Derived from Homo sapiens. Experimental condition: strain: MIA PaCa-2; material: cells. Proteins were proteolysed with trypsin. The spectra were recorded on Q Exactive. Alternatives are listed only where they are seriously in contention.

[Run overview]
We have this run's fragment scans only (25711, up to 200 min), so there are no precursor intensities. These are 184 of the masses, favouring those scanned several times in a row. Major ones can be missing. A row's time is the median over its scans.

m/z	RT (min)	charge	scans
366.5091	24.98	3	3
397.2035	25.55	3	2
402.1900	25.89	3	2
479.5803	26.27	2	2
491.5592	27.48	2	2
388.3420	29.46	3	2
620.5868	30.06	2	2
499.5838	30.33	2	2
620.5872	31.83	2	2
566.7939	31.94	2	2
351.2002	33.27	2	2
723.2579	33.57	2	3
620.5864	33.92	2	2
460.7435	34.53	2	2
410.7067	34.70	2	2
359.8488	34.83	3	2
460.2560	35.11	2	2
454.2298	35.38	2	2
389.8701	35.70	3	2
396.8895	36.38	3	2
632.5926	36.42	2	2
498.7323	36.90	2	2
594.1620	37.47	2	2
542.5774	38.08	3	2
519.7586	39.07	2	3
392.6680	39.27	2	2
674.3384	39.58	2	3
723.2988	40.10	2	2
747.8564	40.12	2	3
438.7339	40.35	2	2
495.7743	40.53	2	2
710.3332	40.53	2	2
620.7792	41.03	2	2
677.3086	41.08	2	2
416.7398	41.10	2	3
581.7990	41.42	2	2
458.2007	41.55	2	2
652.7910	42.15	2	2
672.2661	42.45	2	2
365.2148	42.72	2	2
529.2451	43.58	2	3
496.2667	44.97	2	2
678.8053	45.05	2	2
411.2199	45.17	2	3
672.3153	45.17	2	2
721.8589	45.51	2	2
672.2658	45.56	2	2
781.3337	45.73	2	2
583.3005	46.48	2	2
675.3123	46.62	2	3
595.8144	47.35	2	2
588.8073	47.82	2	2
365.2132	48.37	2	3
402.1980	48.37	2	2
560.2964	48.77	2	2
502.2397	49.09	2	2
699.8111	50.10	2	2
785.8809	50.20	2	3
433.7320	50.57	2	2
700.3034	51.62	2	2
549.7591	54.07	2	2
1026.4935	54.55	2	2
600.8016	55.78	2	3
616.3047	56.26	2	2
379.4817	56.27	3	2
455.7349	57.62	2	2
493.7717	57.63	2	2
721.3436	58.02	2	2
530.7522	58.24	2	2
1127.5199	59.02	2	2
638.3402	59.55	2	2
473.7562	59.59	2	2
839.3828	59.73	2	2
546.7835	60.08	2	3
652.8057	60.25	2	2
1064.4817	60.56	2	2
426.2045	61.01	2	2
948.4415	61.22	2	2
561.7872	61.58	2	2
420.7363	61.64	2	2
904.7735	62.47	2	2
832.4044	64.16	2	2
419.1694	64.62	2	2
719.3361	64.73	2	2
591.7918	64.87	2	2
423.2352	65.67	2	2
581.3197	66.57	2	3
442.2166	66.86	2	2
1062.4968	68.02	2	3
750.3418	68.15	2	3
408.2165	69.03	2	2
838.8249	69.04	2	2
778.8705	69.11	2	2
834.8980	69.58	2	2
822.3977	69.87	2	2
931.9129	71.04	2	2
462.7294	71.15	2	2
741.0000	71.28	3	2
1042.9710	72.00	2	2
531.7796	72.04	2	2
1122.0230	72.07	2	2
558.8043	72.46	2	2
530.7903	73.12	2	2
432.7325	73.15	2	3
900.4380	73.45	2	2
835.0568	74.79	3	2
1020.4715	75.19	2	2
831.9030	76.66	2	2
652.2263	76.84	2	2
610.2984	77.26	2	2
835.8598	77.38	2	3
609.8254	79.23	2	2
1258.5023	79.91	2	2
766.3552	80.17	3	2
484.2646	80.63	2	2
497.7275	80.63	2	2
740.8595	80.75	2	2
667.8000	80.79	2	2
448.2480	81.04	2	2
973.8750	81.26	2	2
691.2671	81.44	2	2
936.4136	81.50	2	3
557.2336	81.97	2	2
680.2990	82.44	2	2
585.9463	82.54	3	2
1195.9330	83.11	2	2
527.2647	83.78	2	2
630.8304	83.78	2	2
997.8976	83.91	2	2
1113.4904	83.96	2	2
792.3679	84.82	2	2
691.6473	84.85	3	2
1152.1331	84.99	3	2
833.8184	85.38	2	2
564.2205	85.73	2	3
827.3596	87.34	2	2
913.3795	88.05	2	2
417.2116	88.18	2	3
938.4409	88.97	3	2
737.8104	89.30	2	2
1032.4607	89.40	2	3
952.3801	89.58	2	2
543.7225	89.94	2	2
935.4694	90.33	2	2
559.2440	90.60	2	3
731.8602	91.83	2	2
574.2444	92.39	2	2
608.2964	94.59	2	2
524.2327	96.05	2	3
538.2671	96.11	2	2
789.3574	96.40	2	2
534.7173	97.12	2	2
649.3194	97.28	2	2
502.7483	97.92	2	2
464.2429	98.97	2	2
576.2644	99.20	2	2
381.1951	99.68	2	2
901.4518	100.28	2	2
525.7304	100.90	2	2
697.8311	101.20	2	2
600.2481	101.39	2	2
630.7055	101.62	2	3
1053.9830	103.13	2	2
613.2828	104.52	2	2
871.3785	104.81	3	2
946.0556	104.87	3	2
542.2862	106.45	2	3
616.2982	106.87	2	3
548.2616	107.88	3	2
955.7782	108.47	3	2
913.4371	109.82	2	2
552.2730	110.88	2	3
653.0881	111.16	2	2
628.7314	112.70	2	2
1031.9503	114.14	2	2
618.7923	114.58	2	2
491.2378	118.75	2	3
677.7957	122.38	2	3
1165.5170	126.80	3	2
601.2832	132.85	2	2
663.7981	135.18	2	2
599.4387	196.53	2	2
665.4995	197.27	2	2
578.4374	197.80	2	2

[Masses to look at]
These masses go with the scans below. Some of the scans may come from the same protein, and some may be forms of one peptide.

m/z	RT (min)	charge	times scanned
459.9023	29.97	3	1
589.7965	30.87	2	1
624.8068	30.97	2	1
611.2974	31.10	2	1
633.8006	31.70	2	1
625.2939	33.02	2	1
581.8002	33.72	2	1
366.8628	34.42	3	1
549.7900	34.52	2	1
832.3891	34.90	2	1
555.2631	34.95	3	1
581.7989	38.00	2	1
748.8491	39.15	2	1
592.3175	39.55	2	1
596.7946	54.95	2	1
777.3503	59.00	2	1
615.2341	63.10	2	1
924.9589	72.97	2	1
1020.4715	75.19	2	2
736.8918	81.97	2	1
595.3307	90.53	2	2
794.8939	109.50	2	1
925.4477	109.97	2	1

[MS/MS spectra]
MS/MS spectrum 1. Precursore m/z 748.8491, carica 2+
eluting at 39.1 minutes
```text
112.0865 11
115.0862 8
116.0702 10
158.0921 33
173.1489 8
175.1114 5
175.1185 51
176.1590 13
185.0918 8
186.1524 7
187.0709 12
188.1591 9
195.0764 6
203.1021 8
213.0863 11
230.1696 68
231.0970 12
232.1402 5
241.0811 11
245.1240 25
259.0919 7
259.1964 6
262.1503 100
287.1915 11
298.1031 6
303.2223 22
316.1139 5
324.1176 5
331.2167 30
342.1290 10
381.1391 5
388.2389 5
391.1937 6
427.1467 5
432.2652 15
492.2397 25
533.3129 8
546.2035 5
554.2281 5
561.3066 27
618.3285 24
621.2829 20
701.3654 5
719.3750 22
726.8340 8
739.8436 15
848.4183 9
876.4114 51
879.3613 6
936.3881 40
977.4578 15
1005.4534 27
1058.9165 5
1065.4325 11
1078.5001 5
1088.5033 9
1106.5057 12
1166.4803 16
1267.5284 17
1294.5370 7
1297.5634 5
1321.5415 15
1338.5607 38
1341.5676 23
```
Explained peaks:
  175.12 y1
  262.15 y2
  391.19 y3
  492.24 y4
  621.28 y5
  879.36 y7
  936.39 y8
  1065.43 y9
  1166.48 y10
  331.22 b1
  432.27 b2
  561.31 b3
  618.33 b4
  876.41 b6
  1005.45 b7
  1106.51 b8
  158.09 y1-17
  245.12 y2-17
  303.22 a1
  533.31 a3
  848.42 a6
  977.46 a7
  1078.50 a8
  739.84 prec-18^2
  187.07 int EG
  203.10 int TE-28
  213.09 int TE-18
  231.10 int TE
  241.08 int EE-18
  259.09 int EE
  298.10 int EGE-18
  316.11 int EGE
  112.09 immonium R-17
  230.17 intact tag
Ranking:
- [TMT6plex]-TTEGEEETESR (confidence 99%)
Source protein: Nesprin-2 (SYNE2, Q8WXH0)

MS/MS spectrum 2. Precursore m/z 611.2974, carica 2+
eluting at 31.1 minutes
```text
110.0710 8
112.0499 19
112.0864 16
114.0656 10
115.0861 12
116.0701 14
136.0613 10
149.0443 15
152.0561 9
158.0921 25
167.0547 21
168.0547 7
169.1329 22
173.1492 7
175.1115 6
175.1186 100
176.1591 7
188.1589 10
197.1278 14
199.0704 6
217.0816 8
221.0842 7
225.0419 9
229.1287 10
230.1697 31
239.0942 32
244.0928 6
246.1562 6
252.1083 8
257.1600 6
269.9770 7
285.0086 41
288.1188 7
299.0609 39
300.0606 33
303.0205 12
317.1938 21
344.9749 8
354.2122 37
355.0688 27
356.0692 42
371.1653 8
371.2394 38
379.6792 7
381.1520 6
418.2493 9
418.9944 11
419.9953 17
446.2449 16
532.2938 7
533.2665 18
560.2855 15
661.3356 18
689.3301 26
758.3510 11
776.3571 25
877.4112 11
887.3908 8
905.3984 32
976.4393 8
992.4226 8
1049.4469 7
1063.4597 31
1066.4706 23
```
Explained peaks:
  175.12 y1
  246.16 y2
  317.19 y3
  533.27 y5
  446.24 b2
  560.29 b3
  689.33 b4
  776.36 b5
  905.40 b6
  976.44 b7
  158.09 y1-17
  229.13 y2-17
  379.68 y7-18^2
  758.35 b5-18
  887.39 b6-18
  418.25 a2
  532.29 a3
  661.34 a4
  877.41 a6
  288.12 int SEA
  112.09 immonium R-17
  230.17 intact tag
Ranking:
- [TMT6plex]-SENESEAAR (confidence 99%)
Source protein: Vacuolar protein sorting-associated protein 4B (VPS4B, O75351)

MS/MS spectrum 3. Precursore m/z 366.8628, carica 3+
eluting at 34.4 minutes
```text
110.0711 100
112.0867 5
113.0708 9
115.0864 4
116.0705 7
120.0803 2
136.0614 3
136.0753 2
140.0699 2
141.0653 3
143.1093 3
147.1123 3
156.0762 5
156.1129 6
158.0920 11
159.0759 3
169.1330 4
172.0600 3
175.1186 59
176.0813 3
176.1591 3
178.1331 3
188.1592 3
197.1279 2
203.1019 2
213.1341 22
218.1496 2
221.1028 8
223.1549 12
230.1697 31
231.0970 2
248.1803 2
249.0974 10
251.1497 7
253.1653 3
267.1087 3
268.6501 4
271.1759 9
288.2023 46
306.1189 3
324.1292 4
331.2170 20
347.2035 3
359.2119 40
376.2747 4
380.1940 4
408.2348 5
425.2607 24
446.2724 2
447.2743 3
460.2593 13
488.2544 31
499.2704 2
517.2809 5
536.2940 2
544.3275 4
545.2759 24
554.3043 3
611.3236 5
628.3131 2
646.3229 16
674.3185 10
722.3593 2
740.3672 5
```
Explained peaks:
  175.12 y1
  288.20 y2
  425.26 y3
  213.13 y3^2
  554.30 y4
  611.32 y5
  740.37 y6
  359.21 b1
  488.25 b2
  545.28 b3
  674.32 b4
  158.09 y1-17
  271.18 y2-17
  408.23 y3-17
  536.29 y4-18
  268.65 y4-18^2
  722.36 y6-18
  331.22 a1
  460.26 a2
  517.28 a3
  646.32 a4
  223.15 int HI-28
  249.10 int EH-18
  251.15 int HI
  267.11 int EH
  306.12 int GEH-18
  324.13 int GEH
  380.19 int EHI
  110.07 immonium H
  112.09 immonium R-17
  230.17 intact tag
Ranking:
- [TMT6plex]-EEGEHIR (confidence 99%)
Source protein: Nuclear pore complex protein Nup88 (NUP88, Q99567)

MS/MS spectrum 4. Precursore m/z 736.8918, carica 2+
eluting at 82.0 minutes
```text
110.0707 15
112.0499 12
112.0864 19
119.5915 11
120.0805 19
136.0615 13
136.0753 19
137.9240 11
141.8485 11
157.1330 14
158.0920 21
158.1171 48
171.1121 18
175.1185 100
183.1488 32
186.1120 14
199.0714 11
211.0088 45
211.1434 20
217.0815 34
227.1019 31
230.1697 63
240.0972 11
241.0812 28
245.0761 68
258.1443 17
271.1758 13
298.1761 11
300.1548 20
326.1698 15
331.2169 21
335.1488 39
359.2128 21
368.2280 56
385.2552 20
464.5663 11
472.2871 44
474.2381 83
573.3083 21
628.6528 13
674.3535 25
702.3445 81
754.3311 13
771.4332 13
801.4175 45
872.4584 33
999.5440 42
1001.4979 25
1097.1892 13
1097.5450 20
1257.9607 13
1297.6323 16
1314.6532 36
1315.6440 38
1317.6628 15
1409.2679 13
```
Explained peaks:
  175.12 y1
  385.26 y3
  472.29 y4
  771.43 y7
  999.54 y9
  359.21 b1
  474.24 b2
  573.31 b3
  702.34 b4
  801.42 b5
  872.46 b6
  1001.50 b7
  158.09 y1-17
  271.18 y2-17
  368.23 y3-17
  1097.55 y10-17
  331.22 a1
  674.35 a4
  171.11 int VA
  183.15 int PL-28
  199.07 int ES-18
  211.14 int PL
  217.08 int ES
  298.18 int SPL
  300.15 int EVA
  112.09 immonium R-17
  230.17 intact tag
Ranking:
- [TMT6plex]-EDVEVAESPLR (confidence 99%)
Source protein: Nuclear pore complex protein Nup88 (NUP88, Q99567)

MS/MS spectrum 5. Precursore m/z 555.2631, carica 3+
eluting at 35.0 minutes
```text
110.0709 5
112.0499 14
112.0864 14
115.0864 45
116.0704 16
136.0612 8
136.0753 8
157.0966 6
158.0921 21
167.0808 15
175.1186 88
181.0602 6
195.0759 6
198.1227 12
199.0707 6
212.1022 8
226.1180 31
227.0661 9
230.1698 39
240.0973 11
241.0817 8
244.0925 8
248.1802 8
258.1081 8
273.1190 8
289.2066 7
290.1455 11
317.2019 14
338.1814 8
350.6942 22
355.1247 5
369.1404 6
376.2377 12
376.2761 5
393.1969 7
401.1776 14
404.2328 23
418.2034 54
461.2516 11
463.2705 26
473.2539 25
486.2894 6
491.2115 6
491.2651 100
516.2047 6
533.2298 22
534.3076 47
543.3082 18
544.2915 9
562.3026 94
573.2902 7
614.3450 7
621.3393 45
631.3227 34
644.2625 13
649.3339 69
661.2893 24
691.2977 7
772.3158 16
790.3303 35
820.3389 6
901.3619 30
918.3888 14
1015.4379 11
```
Explained peaks:
  175.12 y1
  290.15 y2
  418.20 y3
  533.23 y4
  661.29 y5
  790.33 y6
  918.39 y7
  1015.44 y8
  317.20 b1
  404.23 b2
  491.27 b3
  562.30 b4
  649.33 b5
  158.09 y1-17
  273.12 y2-17
  401.18 y3-17
  516.20 y4-17
  644.26 y5-17
  772.32 y6-18
  901.36 y7-17
  473.25 b3-18
  544.29 b4-18
  631.32 b5-18
  289.21 a1
  376.24 a2
  463.27 a3
  534.31 a4
  621.34 a5
  198.12 int PQ-28
  226.12 int PQ
  240.10 int QE-18
  244.09 int QD
  258.11 int QE
  112.09 immonium R-17
  230.17 intact tag
Ranking:
- [TMT6plex]-SSSASPQEQDQDR (confidence 99%)
Source protein: DNA-directed RNA polymerase, mitochondrial (POLRMT, O00411)
Likely co-fragmented peptide: [TMT6plex]-AAGGGAGSSEDDAQSR (3+), giving b4 486.29, b5 543.31, b6 614.35, y6 691.30, y7 820.34

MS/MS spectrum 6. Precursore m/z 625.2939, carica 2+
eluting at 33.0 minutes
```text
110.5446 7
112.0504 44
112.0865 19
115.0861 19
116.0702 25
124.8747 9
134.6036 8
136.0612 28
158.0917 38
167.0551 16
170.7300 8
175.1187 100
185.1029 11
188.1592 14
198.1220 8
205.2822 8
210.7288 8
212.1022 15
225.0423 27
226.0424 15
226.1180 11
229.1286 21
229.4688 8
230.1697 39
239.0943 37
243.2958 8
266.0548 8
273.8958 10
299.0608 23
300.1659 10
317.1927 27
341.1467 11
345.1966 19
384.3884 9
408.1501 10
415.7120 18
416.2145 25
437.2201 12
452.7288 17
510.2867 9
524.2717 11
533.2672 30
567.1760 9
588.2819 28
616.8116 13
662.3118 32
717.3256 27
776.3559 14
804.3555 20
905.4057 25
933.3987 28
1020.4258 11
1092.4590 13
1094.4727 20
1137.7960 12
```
Explained peaks:
  175.12 y1
  317.19 y3
  533.27 y5
  662.31 y6
  776.36 y7
  345.20 b1
  588.28 b3
  717.33 b4
  804.36 b5
  933.40 b6
  158.09 y1-17
  229.13 y2-17
  300.17 y3-17
  905.41 a6
  112.09 immonium R-17
  230.17 intact tag
Ranking:
- [TMT6plex]-N[Deamidated]ENESEAAR (confidence 99%)
Source protein: Vacuolar protein sorting-associated protein 4A (VPS4A, Q9UN37)

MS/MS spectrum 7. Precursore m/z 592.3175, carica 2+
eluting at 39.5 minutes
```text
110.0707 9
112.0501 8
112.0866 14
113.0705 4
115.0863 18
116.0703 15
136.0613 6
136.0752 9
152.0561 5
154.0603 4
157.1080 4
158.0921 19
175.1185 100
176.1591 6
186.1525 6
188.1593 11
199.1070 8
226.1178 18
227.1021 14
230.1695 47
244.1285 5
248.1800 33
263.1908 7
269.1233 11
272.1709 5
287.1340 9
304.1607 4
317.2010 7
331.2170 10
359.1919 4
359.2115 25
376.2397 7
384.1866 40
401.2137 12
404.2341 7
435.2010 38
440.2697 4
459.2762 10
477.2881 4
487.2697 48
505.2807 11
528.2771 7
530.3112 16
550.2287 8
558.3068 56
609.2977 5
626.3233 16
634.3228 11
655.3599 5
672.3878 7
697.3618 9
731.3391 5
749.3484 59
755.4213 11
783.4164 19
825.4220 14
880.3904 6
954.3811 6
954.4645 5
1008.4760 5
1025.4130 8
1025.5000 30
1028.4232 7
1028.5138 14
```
Explained peaks:
  175.12 y1
  304.16 y2
  401.21 y3
  626.32 y5
  697.36 y6
  825.42 y7
  359.21 b1
  487.27 b2
  558.31 b3
  655.36 b4
  783.42 b5
  157.11 y1-18
  158.09 y1-17
  287.13 y2-17
  384.19 y3-17
  609.30 y5-17
  331.22 a1
  459.28 a2
  530.31 a3
  755.42 a5
  199.11 int PE-28
  226.12 int PQ
  227.10 int PE
  112.09 immonium R-17
  230.17 intact tag
Ranking:
- [TMT6plex]-EQAPQPER (confidence 99%)
Source protein: ATP-dependent DNA helicase Q5 (RECQL5, O94762)
Likely co-fragmented peptide: [TMT6plex]-SSTEDMER (2+), giving b2 404.23, y3 435.20, b3 505.28, y4 550.23, b4 634.32, b5 749.35, b6 880.39

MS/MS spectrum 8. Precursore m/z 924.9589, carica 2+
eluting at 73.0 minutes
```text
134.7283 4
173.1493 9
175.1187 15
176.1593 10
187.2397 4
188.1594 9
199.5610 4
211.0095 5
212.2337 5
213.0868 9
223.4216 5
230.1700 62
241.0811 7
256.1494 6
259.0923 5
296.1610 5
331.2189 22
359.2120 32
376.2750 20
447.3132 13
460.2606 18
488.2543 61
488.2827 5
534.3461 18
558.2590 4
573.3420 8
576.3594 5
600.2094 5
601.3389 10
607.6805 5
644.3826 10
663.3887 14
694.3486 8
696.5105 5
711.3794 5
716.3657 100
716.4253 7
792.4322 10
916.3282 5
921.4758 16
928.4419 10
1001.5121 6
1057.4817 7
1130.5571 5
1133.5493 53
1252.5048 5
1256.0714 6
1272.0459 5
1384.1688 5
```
Explained peaks:
  376.28 y1
  447.31 y2
  534.35 y3
  663.39 y4
  792.43 y5
  921.48 y6
  1133.55 y8
  359.21 b1
  488.25 b2
  601.34 b3
  716.37 b4
  928.44 b6
  1057.48 b7
  331.22 a1
  460.26 a2
  573.34 a3
  213.09 int DP
  241.08 int EE-18
  259.09 int EE
  230.17 intact tag
Ranking:
- [TMT6plex]-EEIDPDEEESAK[TMT6plex] (confidence 99%)
Source protein: Ribosome biogenesis protein BMS1 homolog (BMS1, Q14692)

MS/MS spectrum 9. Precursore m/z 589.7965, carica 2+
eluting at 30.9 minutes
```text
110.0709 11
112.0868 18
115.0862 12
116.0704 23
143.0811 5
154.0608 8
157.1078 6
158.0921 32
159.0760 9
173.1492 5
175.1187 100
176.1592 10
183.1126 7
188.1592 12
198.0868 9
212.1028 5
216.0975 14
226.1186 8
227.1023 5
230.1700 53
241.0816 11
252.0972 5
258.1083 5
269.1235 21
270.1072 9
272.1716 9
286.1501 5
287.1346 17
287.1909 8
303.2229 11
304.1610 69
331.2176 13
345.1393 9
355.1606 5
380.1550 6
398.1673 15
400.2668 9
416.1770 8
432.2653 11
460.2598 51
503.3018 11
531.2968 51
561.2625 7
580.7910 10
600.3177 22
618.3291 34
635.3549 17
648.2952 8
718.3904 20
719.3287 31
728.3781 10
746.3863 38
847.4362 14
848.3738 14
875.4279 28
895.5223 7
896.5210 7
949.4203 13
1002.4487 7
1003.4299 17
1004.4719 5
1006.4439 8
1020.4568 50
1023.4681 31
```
Explained peaks:
  175.12 y1
  304.16 y2
  561.26 y4
  648.30 y5
  719.33 y6
  848.37 y7
  331.22 b1
  460.26 b2
  531.30 b3
  618.33 b4
  746.39 b5
  875.43 b6
  1004.47 b7
  157.11 y1-18
  158.09 y1-17
  286.15 y2-18
  287.13 y2-17
  416.18 y3-17
  600.32 b4-18
  728.38 b5-18
  303.22 a1
  432.27 a2
  503.30 a3
  718.39 a5
  847.44 a6
  580.79 prec-18^2
  159.08 int AS
  198.09 int SQ-18
  216.10 int SQ
  258.11 int QE
  345.14 int SQE
  112.09 immonium R-17
  230.17 intact tag
Ranking:
- [TMT6plex]-TEASQEER (confidence 99%)
Source protein: Nucleolar protein 8 (NOL8, Q76FK4)

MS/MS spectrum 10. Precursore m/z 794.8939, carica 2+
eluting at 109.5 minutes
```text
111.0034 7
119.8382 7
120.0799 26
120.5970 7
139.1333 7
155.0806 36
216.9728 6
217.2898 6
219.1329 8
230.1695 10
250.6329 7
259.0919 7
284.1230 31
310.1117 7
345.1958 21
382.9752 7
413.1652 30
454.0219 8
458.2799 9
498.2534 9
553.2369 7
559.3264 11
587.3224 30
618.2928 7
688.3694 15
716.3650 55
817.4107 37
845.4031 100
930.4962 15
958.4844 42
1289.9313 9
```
Explained peaks:
  219.13 y2
  345.20 b1
  458.28 b2
  587.32 b3
  716.37 b4
  845.40 b5
  958.48 b6
  559.33 a3
  688.37 a4
  817.41 a5
  930.50 a6
  155.08 int PG
  259.09 int EE
  284.12 int PGE
  413.17 int PGEE
  230.17 intact tag
Ranking:
- [TMT6plex]-DLEEELPGEELS (confidence 99%)
Source protein: Forkhead box protein P4 (FOXP4, Q8IVH2)

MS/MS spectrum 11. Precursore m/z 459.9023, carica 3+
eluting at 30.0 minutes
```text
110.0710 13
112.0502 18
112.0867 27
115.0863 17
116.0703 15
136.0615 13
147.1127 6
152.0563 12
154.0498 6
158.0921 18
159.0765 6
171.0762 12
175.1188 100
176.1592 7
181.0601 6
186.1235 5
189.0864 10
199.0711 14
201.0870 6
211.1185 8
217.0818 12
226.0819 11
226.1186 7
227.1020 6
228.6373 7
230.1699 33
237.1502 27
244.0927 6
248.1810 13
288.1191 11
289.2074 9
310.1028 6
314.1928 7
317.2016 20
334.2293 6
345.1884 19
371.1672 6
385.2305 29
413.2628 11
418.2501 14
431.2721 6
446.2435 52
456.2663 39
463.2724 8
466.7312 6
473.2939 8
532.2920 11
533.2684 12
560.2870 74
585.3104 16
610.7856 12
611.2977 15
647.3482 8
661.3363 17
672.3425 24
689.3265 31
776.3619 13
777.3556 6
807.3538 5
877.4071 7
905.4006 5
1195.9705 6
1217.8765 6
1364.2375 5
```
Against scan 2, this peptide measures about 156.10 Da heavier. Shared peaks include scan 2's b2, b3, b4, b5, b6 and y1. Shifted by that mass: scan 2's y3 to 473.29 (y4 here).
Explained peaks:
  175.12 y1
  473.29 y4
  237.15 y4^2
  345.19 y6^2
  466.73 y8^2
  317.20 b1
  446.24 b2
  560.29 b3
  689.33 b4
  776.36 b5
  905.40 b6
  158.09 y1-17
  314.19 y2-17
  385.23 y3-17
  456.27 y4-17
  228.64 y4-17^2
  585.31 y5-17
  672.34 y6-17
  289.21 a1
  418.25 a2
  532.29 a3
  661.34 a4
  877.41 a6
  189.09 int ES-28
  199.07 int ES-18
  201.09 int EA
  217.08 int ES
  226.08 int EN-18
  244.09 int EN
  288.12 int SEA
  112.09 immonium R-17
  230.17 intact tag
Ranking:
- [TMT6plex]-SENESEAARR (confidence 99%)
Source protein: Vacuolar protein sorting-associated protein 4B (VPS4B, O75351)

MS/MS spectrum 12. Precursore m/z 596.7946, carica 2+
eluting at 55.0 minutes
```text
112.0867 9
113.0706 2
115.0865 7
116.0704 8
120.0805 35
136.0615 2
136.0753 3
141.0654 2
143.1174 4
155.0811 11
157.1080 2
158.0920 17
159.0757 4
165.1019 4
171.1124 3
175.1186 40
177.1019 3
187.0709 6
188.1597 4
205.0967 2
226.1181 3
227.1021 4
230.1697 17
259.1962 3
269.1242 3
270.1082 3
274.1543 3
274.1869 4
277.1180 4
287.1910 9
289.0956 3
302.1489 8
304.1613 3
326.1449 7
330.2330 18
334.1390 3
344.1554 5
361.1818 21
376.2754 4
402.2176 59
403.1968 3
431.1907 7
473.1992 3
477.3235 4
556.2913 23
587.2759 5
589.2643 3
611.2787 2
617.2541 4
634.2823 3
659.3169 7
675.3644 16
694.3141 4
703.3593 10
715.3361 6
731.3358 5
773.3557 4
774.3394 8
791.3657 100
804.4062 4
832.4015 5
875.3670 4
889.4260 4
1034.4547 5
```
Explained peaks:
  175.12 y1
  304.16 y2
  361.18 y3
  694.31 y6
  791.37 y7
  287.19 b1
  402.22 b2
  556.29 b4
  703.36 b5
  832.40 b6
  889.43 b7
  157.11 y1-18
  158.09 y1-17
  344.16 y3-17
  473.20 y4-17
  773.36 y7-18
  774.34 y7-17
  259.20 a1
  675.36 a5
  804.41 a6
  155.08 int PG
  159.08 int EG-28
  177.10 int GF-28
  187.07 int EG
  205.10 int GF
  270.11 int DPG
  277.12 int FE
  302.15 int PGF
  334.14 int GFE
  431.19 int PGFE
  617.25 int PGFEGE
  112.09 immonium R-17
  120.08 immonium F
  230.17 intact tag
Ranking:
- [TMT6plex]-GDPGFEGER (confidence 99%)
Source protein: Collagen alpha-1(VI) chain (COL6A1, P12109)

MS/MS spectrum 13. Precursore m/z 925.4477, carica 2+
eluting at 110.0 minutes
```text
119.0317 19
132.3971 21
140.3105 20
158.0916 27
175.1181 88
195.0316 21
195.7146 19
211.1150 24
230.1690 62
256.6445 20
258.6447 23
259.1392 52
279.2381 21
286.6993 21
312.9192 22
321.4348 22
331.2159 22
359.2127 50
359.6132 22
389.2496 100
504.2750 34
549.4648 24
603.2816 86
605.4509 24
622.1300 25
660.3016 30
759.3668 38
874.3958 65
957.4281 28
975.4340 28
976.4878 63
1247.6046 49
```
Explained peaks:
  175.12 y1
  389.25 y3
  504.28 y4
  976.49 y8
  1247.60 y11
  359.21 b1
  603.28 b3
  660.30 b4
  759.37 b5
  874.40 b6
  975.43 b7
  158.09 y1-17
  259.14 y2-17
  957.43 b7-18
  331.22 a1
  230.17 intact tag
Ranking:
- [TMT6plex]-EEDGVDTIEEDLTR (confidence 99%)
Source protein: Glutamate-rich protein 1 (ERICH1, Q86X53)

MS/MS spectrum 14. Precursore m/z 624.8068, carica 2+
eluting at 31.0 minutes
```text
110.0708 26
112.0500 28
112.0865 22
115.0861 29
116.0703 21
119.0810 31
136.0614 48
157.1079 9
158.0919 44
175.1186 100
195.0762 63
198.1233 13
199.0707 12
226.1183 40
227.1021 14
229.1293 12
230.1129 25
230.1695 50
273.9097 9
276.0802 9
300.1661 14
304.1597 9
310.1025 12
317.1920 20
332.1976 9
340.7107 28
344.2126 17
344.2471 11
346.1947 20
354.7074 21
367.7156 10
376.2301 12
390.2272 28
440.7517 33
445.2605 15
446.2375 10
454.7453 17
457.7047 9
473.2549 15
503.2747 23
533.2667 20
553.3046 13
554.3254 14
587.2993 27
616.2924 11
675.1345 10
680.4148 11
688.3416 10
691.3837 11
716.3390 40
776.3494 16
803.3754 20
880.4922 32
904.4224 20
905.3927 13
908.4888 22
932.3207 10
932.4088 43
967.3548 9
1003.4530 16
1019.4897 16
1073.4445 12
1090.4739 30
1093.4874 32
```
Against scan 6, the neutral mass is about 0.97 Da lighter. Recurring here: scan 6's y1, y3, y5 and y7. Moved by the same mass: that scan's b1 to 344.21, b3 to 587.30, b4 to 716.34, b5 to 803.38, b6 to 932.41.
Explained peaks:
  175.12 y1
  317.19 y3
  446.24 y4
  533.27 y5
  776.35 y7
  905.39 y8
  344.21 b1
  473.25 b2
  587.30 b3
  716.34 b4
  803.38 b5
  932.41 b6
  1003.45 b7
  157.11 y1-18
  158.09 y1-17
  229.13 y2-17
  300.17 y3-17
  445.26 a2
  688.34 a4
  904.42 a6
  616.29 prec-17^2
  112.09 immonium R-17
  230.17 intact tag
Ranking:
- [TMT6plex]-NENESEAAR (confidence 99%)
Source protein: Vacuolar protein sorting-associated protein 4A (VPS4A, Q9UN37)

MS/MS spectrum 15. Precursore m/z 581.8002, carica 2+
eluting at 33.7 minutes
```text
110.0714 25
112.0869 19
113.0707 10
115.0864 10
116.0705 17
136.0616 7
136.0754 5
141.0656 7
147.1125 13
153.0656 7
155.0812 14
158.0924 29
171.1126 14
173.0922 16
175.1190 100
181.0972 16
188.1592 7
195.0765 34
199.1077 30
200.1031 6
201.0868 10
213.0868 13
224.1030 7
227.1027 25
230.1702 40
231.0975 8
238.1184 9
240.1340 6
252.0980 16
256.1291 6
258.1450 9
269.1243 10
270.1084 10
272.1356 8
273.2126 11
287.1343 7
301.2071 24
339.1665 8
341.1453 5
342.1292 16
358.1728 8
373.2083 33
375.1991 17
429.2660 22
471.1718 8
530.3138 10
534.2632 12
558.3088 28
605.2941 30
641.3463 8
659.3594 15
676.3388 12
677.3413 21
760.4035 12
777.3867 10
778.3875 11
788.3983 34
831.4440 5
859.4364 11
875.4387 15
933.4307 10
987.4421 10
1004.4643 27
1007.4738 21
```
Explained peaks:
  175.12 y1
  375.20 y3
  605.29 y5
  301.21 b1
  429.27 b2
  558.31 b3
  659.36 b4
  788.40 b5
  859.44 b6
  158.09 y1-17
  287.13 y2-17
  358.17 y3-17
  641.35 b4-18
  273.21 a1
  530.31 a3
  760.40 a5
  831.44 a6
  112.09 immonium R-17
  230.17 intact tag
Ranking:
- [TMT6plex]-AQETEAER (confidence 99%)
Source protein: Nesprin-2 (SYNE2, Q8WXH0)

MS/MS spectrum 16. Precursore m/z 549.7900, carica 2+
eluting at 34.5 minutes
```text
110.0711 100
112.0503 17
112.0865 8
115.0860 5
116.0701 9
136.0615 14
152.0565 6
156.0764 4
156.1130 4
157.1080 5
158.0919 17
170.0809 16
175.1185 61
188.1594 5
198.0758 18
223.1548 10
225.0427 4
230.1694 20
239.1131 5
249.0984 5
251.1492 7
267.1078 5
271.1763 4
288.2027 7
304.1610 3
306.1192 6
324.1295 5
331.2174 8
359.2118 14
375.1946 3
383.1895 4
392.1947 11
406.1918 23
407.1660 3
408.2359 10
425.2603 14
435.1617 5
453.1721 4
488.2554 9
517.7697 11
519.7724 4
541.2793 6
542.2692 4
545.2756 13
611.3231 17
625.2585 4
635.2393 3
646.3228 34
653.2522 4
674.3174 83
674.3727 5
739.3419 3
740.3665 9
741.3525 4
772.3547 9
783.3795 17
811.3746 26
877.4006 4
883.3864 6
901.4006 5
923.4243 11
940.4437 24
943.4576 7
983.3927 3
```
The same neutral mass as scan 3, at another charge and at about the same time. Shared peaks include scan 3's b2, b3, b4, y1, y2, y3, y5 and y6.
Explained peaks:
  175.12 y1
  288.20 y2
  425.26 y3
  611.32 y5
  740.37 y6
  359.21 b1
  488.26 b2
  545.28 b3
  674.32 b4
  811.37 b5
  406.19 b5^2
  157.11 y1-18
  158.09 y1-17
  271.18 y2-17
  408.24 y3-17
  331.22 a1
  646.32 a4
  783.38 a5
  541.28 prec-17^2
  223.15 int HI-28
  239.11 int EH-28
  249.10 int EH-18
  251.15 int HI
  267.11 int EH
  306.12 int GEH-18
  324.13 int GEH
  453.17 int EGEH
  110.07 immonium H
  112.09 immonium R-17
  230.17 intact tag
Ranking:
- [TMT6plex]-EEGEHIR (confidence 99%)
Source protein: Nuclear pore complex protein Nup88 (NUP88, Q99567)

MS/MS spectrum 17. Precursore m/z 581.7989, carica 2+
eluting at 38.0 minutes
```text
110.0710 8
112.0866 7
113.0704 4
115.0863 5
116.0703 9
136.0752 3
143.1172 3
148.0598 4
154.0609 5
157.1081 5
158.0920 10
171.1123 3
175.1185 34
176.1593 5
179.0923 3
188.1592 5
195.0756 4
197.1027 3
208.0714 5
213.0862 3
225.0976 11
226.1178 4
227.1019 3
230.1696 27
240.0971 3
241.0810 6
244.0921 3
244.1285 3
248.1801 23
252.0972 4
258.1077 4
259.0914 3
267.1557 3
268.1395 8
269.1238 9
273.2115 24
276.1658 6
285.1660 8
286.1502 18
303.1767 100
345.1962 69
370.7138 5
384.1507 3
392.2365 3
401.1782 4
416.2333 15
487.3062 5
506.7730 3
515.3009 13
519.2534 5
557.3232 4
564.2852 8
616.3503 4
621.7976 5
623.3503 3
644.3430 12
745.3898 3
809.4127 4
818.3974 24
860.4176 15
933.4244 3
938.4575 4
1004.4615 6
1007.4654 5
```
Explained peaks:
  175.12 y1
  303.18 y2
  519.25 y4
  818.40 y7
  345.20 b1
  416.23 b2
  515.30 b3
  644.34 b4
  745.39 b5
  860.42 b6
  157.11 y1-18
  158.09 y1-17
  285.17 y2-18
  286.15 y2-17
  401.18 y3-17
  487.31 a3
  616.35 a4
  143.12 int AV-28
  171.11 int AV
  244.09 int DQ
  112.09 immonium R-17
  230.17 intact tag
Ranking:
- [TMT6plex]-N[Deamidated]AVETDQR (confidence 99%)
Source protein: Germinal-center associated nuclear protein (MCM3AP, O60318)

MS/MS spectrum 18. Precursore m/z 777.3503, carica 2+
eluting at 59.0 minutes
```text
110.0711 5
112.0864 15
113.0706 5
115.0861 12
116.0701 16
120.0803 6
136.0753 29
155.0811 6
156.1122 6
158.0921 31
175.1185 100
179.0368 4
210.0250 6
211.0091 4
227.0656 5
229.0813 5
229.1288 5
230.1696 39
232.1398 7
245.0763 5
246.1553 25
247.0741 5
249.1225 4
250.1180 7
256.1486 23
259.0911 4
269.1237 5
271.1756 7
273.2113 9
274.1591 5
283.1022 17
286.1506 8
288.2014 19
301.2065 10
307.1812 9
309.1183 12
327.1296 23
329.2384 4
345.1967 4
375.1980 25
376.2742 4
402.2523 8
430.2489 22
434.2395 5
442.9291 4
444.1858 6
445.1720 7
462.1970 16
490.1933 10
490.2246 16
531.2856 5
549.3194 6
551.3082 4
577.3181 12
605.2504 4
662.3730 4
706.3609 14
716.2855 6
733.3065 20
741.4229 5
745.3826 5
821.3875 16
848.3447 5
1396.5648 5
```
Explained peaks:
  175.12 y1
  246.16 y2
  375.20 y3
  490.22 y4
  605.25 y5
  733.31 y6
  301.21 b1
  430.25 b2
  577.32 b3
  706.36 b4
  821.39 b5
  158.09 y1-17
  229.13 y2-17
  716.29 y6-17
  273.21 a1
  402.25 a2
  549.32 a3
  227.07 int ED-18
  245.08 int ED
  112.09 immonium R-17
  120.08 immonium F
  230.17 intact tag
Ranking:
- [TMT6plex]-AEFEDQDDEAR (confidence 99%)
Source protein: Ribosome biogenesis protein BMS1 homolog (BMS1, Q14692)

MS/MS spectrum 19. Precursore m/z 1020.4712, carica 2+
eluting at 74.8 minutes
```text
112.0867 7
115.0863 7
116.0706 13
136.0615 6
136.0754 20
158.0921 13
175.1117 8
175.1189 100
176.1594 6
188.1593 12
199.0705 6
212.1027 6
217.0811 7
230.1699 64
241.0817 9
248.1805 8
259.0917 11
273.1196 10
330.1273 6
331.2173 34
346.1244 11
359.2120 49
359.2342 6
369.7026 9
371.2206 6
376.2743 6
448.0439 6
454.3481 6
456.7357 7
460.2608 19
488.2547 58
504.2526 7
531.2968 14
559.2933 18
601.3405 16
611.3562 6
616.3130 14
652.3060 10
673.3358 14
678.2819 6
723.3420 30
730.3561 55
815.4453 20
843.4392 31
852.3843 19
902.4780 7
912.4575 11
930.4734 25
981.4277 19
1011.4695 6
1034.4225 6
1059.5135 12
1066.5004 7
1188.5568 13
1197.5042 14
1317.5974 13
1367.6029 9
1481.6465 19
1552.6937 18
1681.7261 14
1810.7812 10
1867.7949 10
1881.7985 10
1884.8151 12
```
Explained peaks:
  175.12 y1
  652.31 y5
  723.34 y6
  852.38 y7
  981.43 y8
  1197.50 y10
  1367.60 y12
  1481.65 y14
  1552.69 y15
  1681.73 y16
  359.21 b1
  488.25 b2
  559.29 b3
  616.31 b4
  673.34 b5
  730.36 b6
  843.44 b7
  930.47 b8
  1059.51 b9
  1188.56 b10
  1317.60 b11
  158.09 y1-17
  273.12 y2-17
  912.46 b8-18
  331.22 a1
  460.26 a2
  531.30 a3
  815.45 a7
  902.48 a8
  1011.47 prec-18^2
  199.07 int SE-18
  217.08 int SE
  241.08 int EE-18
  259.09 int EE
  330.13 int EEA
  346.12 int SEE
  112.09 immonium R-17
  136.08 immonium Y
  230.17 intact tag
Ranking:
- [TMT6plex]-EEAGGGISEEEAAQYDR (confidence 99%)
Source protein: SUMO-activating enzyme subunit 1 (SAE1, Q9UBE0)

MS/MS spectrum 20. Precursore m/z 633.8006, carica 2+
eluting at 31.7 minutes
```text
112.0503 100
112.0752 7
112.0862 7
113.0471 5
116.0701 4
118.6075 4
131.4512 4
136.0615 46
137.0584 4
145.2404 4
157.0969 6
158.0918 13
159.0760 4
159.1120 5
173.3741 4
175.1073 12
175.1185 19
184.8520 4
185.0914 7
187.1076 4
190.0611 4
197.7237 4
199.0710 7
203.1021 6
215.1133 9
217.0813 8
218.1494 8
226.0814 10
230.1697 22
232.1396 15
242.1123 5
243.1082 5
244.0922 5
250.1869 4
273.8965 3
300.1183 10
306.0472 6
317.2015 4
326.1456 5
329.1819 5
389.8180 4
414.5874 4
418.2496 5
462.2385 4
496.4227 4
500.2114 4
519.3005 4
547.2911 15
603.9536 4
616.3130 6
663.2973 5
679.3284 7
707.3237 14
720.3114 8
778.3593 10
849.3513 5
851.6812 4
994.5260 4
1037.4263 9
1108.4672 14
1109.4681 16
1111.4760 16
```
Explained peaks:
  175.12 y1
  232.14 y2
  720.31 y6
  849.35 y7
  317.20 b1
  418.25 b2
  547.29 b3
  707.32 b4
  778.36 b5
  158.09 y1-17
  215.11 y2-17
  519.30 a3
  679.33 a4
  112.09 immonium R-17
  230.17 intact tag
Ranking:
- [TMT6plex]-STEC[Carbamidomethyl]AQEGR (confidence 99%)
Source protein: Germinal-center associated nuclear protein (MCM3AP, O60318)

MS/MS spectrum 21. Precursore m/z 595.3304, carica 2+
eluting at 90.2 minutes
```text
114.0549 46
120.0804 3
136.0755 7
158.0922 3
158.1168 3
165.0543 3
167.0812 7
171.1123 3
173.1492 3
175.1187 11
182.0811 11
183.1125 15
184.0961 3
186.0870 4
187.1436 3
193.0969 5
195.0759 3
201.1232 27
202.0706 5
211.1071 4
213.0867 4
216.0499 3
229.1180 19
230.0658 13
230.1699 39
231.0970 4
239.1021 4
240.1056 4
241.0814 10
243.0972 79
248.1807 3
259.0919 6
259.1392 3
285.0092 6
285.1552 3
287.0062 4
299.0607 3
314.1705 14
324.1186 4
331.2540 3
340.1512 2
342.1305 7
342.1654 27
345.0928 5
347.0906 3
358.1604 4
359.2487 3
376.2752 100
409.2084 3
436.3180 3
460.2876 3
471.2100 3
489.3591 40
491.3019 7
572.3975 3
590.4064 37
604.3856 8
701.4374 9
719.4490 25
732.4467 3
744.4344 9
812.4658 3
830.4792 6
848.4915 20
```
Explained peaks:
  376.28 y1
  489.36 y2
  590.41 y3
  719.45 y4
  848.49 y5
  114.05 b1
  243.10 b2
  342.17 b3
  471.21 b4
  359.25 y1-17
  572.40 y3-18
  701.44 y4-18
  830.48 y5-18
  314.17 a3
  201.12 int EV-28
  211.11 int EV-18
  213.09 int ET-18
  229.12 int EV
  231.10 int ET
  241.08 int EE-18
  259.09 int EE
  340.15 int EVE-18
  358.16 int EVE
  230.17 intact tag
Ranking:
- [Acetyl]-AEVEETLK[TMT6plex] (confidence 99%)
Source protein: Dynein light chain roadblock-type 1 (DYNLRB1, Q9NP97) (or a close relative)

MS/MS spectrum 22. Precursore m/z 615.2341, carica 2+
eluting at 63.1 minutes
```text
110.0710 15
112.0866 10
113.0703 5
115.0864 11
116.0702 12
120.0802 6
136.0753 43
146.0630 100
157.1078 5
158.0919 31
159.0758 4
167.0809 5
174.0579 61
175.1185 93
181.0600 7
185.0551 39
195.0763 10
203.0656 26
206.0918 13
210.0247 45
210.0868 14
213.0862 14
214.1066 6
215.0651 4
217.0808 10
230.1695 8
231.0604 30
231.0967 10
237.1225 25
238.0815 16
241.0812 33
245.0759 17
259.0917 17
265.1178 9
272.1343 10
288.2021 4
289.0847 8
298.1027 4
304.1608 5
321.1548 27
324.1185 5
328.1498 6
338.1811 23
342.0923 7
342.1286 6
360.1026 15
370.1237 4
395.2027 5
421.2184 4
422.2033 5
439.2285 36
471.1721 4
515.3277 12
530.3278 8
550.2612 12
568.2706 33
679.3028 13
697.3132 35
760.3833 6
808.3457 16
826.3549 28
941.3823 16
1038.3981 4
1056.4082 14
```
Explained peaks:
  175.12 y1
  338.18 y2
  439.23 y3
  568.27 y4
  697.31 y5
  826.35 y6
  941.38 y7
  1056.41 y8
  174.06 b1
  289.08 b2
  157.11 y1-18
  158.09 y1-17
  321.15 y2-17
  421.22 y3-18
  422.20 y3-17
  550.26 y4-18
  679.30 y5-18
  808.35 y6-18
  1038.40 y8-18
  146.06 a1
  203.07 int DD-28
  213.09 int ET-18
  217.08 int DE-28
  231.06 int DD
  231.10 int ET
  237.12 int TY-28
  241.08 int EE-18
  245.08 int DE
  259.09 int EE
  265.12 int TY
  342.09 int DDE-18
  360.10 int DDE
  112.09 immonium R-17
  136.08 immonium Y
Ranking:
- [Acetyl]-MDDEEETYR (confidence 99%)
Source protein: DNA-directed RNA polymerases I, II, and III subunit RPABC1 (POLR2E, P19388)

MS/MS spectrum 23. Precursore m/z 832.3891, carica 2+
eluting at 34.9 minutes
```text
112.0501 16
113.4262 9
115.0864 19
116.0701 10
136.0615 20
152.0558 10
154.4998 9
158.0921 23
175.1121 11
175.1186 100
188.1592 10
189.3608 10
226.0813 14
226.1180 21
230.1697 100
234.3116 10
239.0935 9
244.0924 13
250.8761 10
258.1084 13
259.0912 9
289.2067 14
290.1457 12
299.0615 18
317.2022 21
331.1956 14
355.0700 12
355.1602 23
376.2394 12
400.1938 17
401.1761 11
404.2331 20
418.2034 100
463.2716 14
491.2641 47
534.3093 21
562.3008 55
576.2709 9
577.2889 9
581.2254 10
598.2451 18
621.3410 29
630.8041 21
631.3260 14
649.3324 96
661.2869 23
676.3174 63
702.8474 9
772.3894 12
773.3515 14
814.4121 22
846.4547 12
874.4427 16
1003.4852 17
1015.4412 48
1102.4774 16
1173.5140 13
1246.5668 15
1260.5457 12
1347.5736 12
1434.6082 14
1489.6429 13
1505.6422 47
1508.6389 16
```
Same neutral mass as scan 5, in a different charge state and at about the same time. The peaks in common include that scan's b3, b4, b5, y1, y2, y3, y5 and y8.
Explained peaks:
  175.12 y1
  290.15 y2
  418.20 y3
  661.29 y5
  1015.44 y8
  1102.48 y9
  1173.51 y10
  1260.55 y11
  1347.57 y12
  317.20 b1
  404.23 b2
  491.26 b3
  562.30 b4
  649.33 b5
  874.44 b7
  1003.49 b8
  1246.57 b10
  1489.64 b12
  158.09 y1-17
  400.19 y3-18
  401.18 y3-17
  631.33 b5-18
  289.21 a1
  376.24 a2
  463.27 a3
  534.31 a4
  621.34 a5
  846.45 a7
  226.12 int PQ
  244.09 int QD
  258.11 int QE
  355.16 int PQE
  598.25 int PQEQD
  230.17 intact tag
Ranking:
- [TMT6plex]-SSSASPQEQDQDR (confidence 99%)
Source protein: DNA-directed RNA polymerase, mitochondrial (POLRMT, O00411)

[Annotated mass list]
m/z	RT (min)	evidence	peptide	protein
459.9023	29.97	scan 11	[TMT6plex]-SENESEAARR	VPS4B
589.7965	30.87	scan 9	[TMT6plex]-TEASQEER	NOL8
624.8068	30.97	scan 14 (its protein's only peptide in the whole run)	[TMT6plex]-NENESEAAR	VPS4A (rests on one peptide)
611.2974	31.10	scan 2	[TMT6plex]-SENESEAAR	VPS4B
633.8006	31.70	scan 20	[TMT6plex]-STEC[Carbamidomethyl]AQEGR	MCM3AP
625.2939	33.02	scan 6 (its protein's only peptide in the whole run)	[TMT6plex]-N[Deamidated]ENESEAAR	VPS4A (rests on one peptide)
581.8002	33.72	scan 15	[TMT6plex]-AQETEAER	SYNE2
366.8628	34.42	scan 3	[TMT6plex]-EEGEHIR	NUP88
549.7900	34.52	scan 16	[TMT6plex]-EEGEHIR	NUP88
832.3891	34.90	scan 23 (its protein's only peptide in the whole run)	[TMT6plex]-SSSASPQEQDQDR	POLRMT (rests on one peptide)
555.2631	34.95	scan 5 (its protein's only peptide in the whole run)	[TMT6plex]-SSSASPQEQDQDR	POLRMT (rests on one peptide)
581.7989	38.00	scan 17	[TMT6plex]-N[Deamidated]AVETDQR	MCM3AP
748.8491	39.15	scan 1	[TMT6plex]-TTEGEEETESR	SYNE2
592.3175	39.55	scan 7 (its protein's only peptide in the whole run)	[TMT6plex]-EQAPQPER	RECQL5 (rests on one peptide)
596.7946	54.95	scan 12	[TMT6plex]-GDPGFEGER	COL6A1
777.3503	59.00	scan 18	[TMT6plex]-AEFEDQDDEAR	BMS1
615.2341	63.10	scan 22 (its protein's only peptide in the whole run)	[Acetyl]-MDDEEETYR	POLR2E (rests on one peptide)
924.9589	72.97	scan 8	[TMT6plex]-EEIDPDEEESAK[TMT6plex]	BMS1
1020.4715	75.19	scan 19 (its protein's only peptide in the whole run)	[TMT6plex]-EEAGGGISEEEAAQYDR	SAE1 (rests on one peptide)
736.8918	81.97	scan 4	[TMT6plex]-EDVEVAESPLR	NUP88
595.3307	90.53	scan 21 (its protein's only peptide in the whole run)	[Acetyl]-AEVEETLK[TMT6plex]	DYNLRB1 (or a close relative) (rests on one peptide)
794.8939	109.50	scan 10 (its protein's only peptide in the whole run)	[TMT6plex]-DLEEELPGEELS	FOXP4 (rests on one peptide)
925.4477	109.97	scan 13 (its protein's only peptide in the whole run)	[TMT6plex]-EEDGVDTIEEDLTR	ERICH1 (rests on one peptide)

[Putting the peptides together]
- Scans 1 and 15: 2 peptides of Nesprin-2 (SYNE2, Q8WXH0). These scans cover residues 3349-3356 and 6807-6817 of its 6885 residues.
- Scans 2 and 11: 2 peptides of Vacuolar protein sorting-associated protein 4B (VPS4B, O75351). These scans cover residues 244-253 of its 444 residues.
- Scans 3, 4 and 16: 2 peptides of Nuclear pore complex protein Nup88 (NUP88, Q99567). These scans cover residues 510-520 and 720-726 of its 741 residues.
- Scans 8 and 18: 2 peptides of Ribosome biogenesis protein BMS1 homolog (BMS1, Q14692). These scans cover residues 811-822 and 864-874 of its 1282 residues.
- Scans 17 and 20: 2 peptides of Germinal-center associated nuclear protein (MCM3AP, O60318). These scans cover residues 1195-1202 and 1836-1844 of its 1980 residues.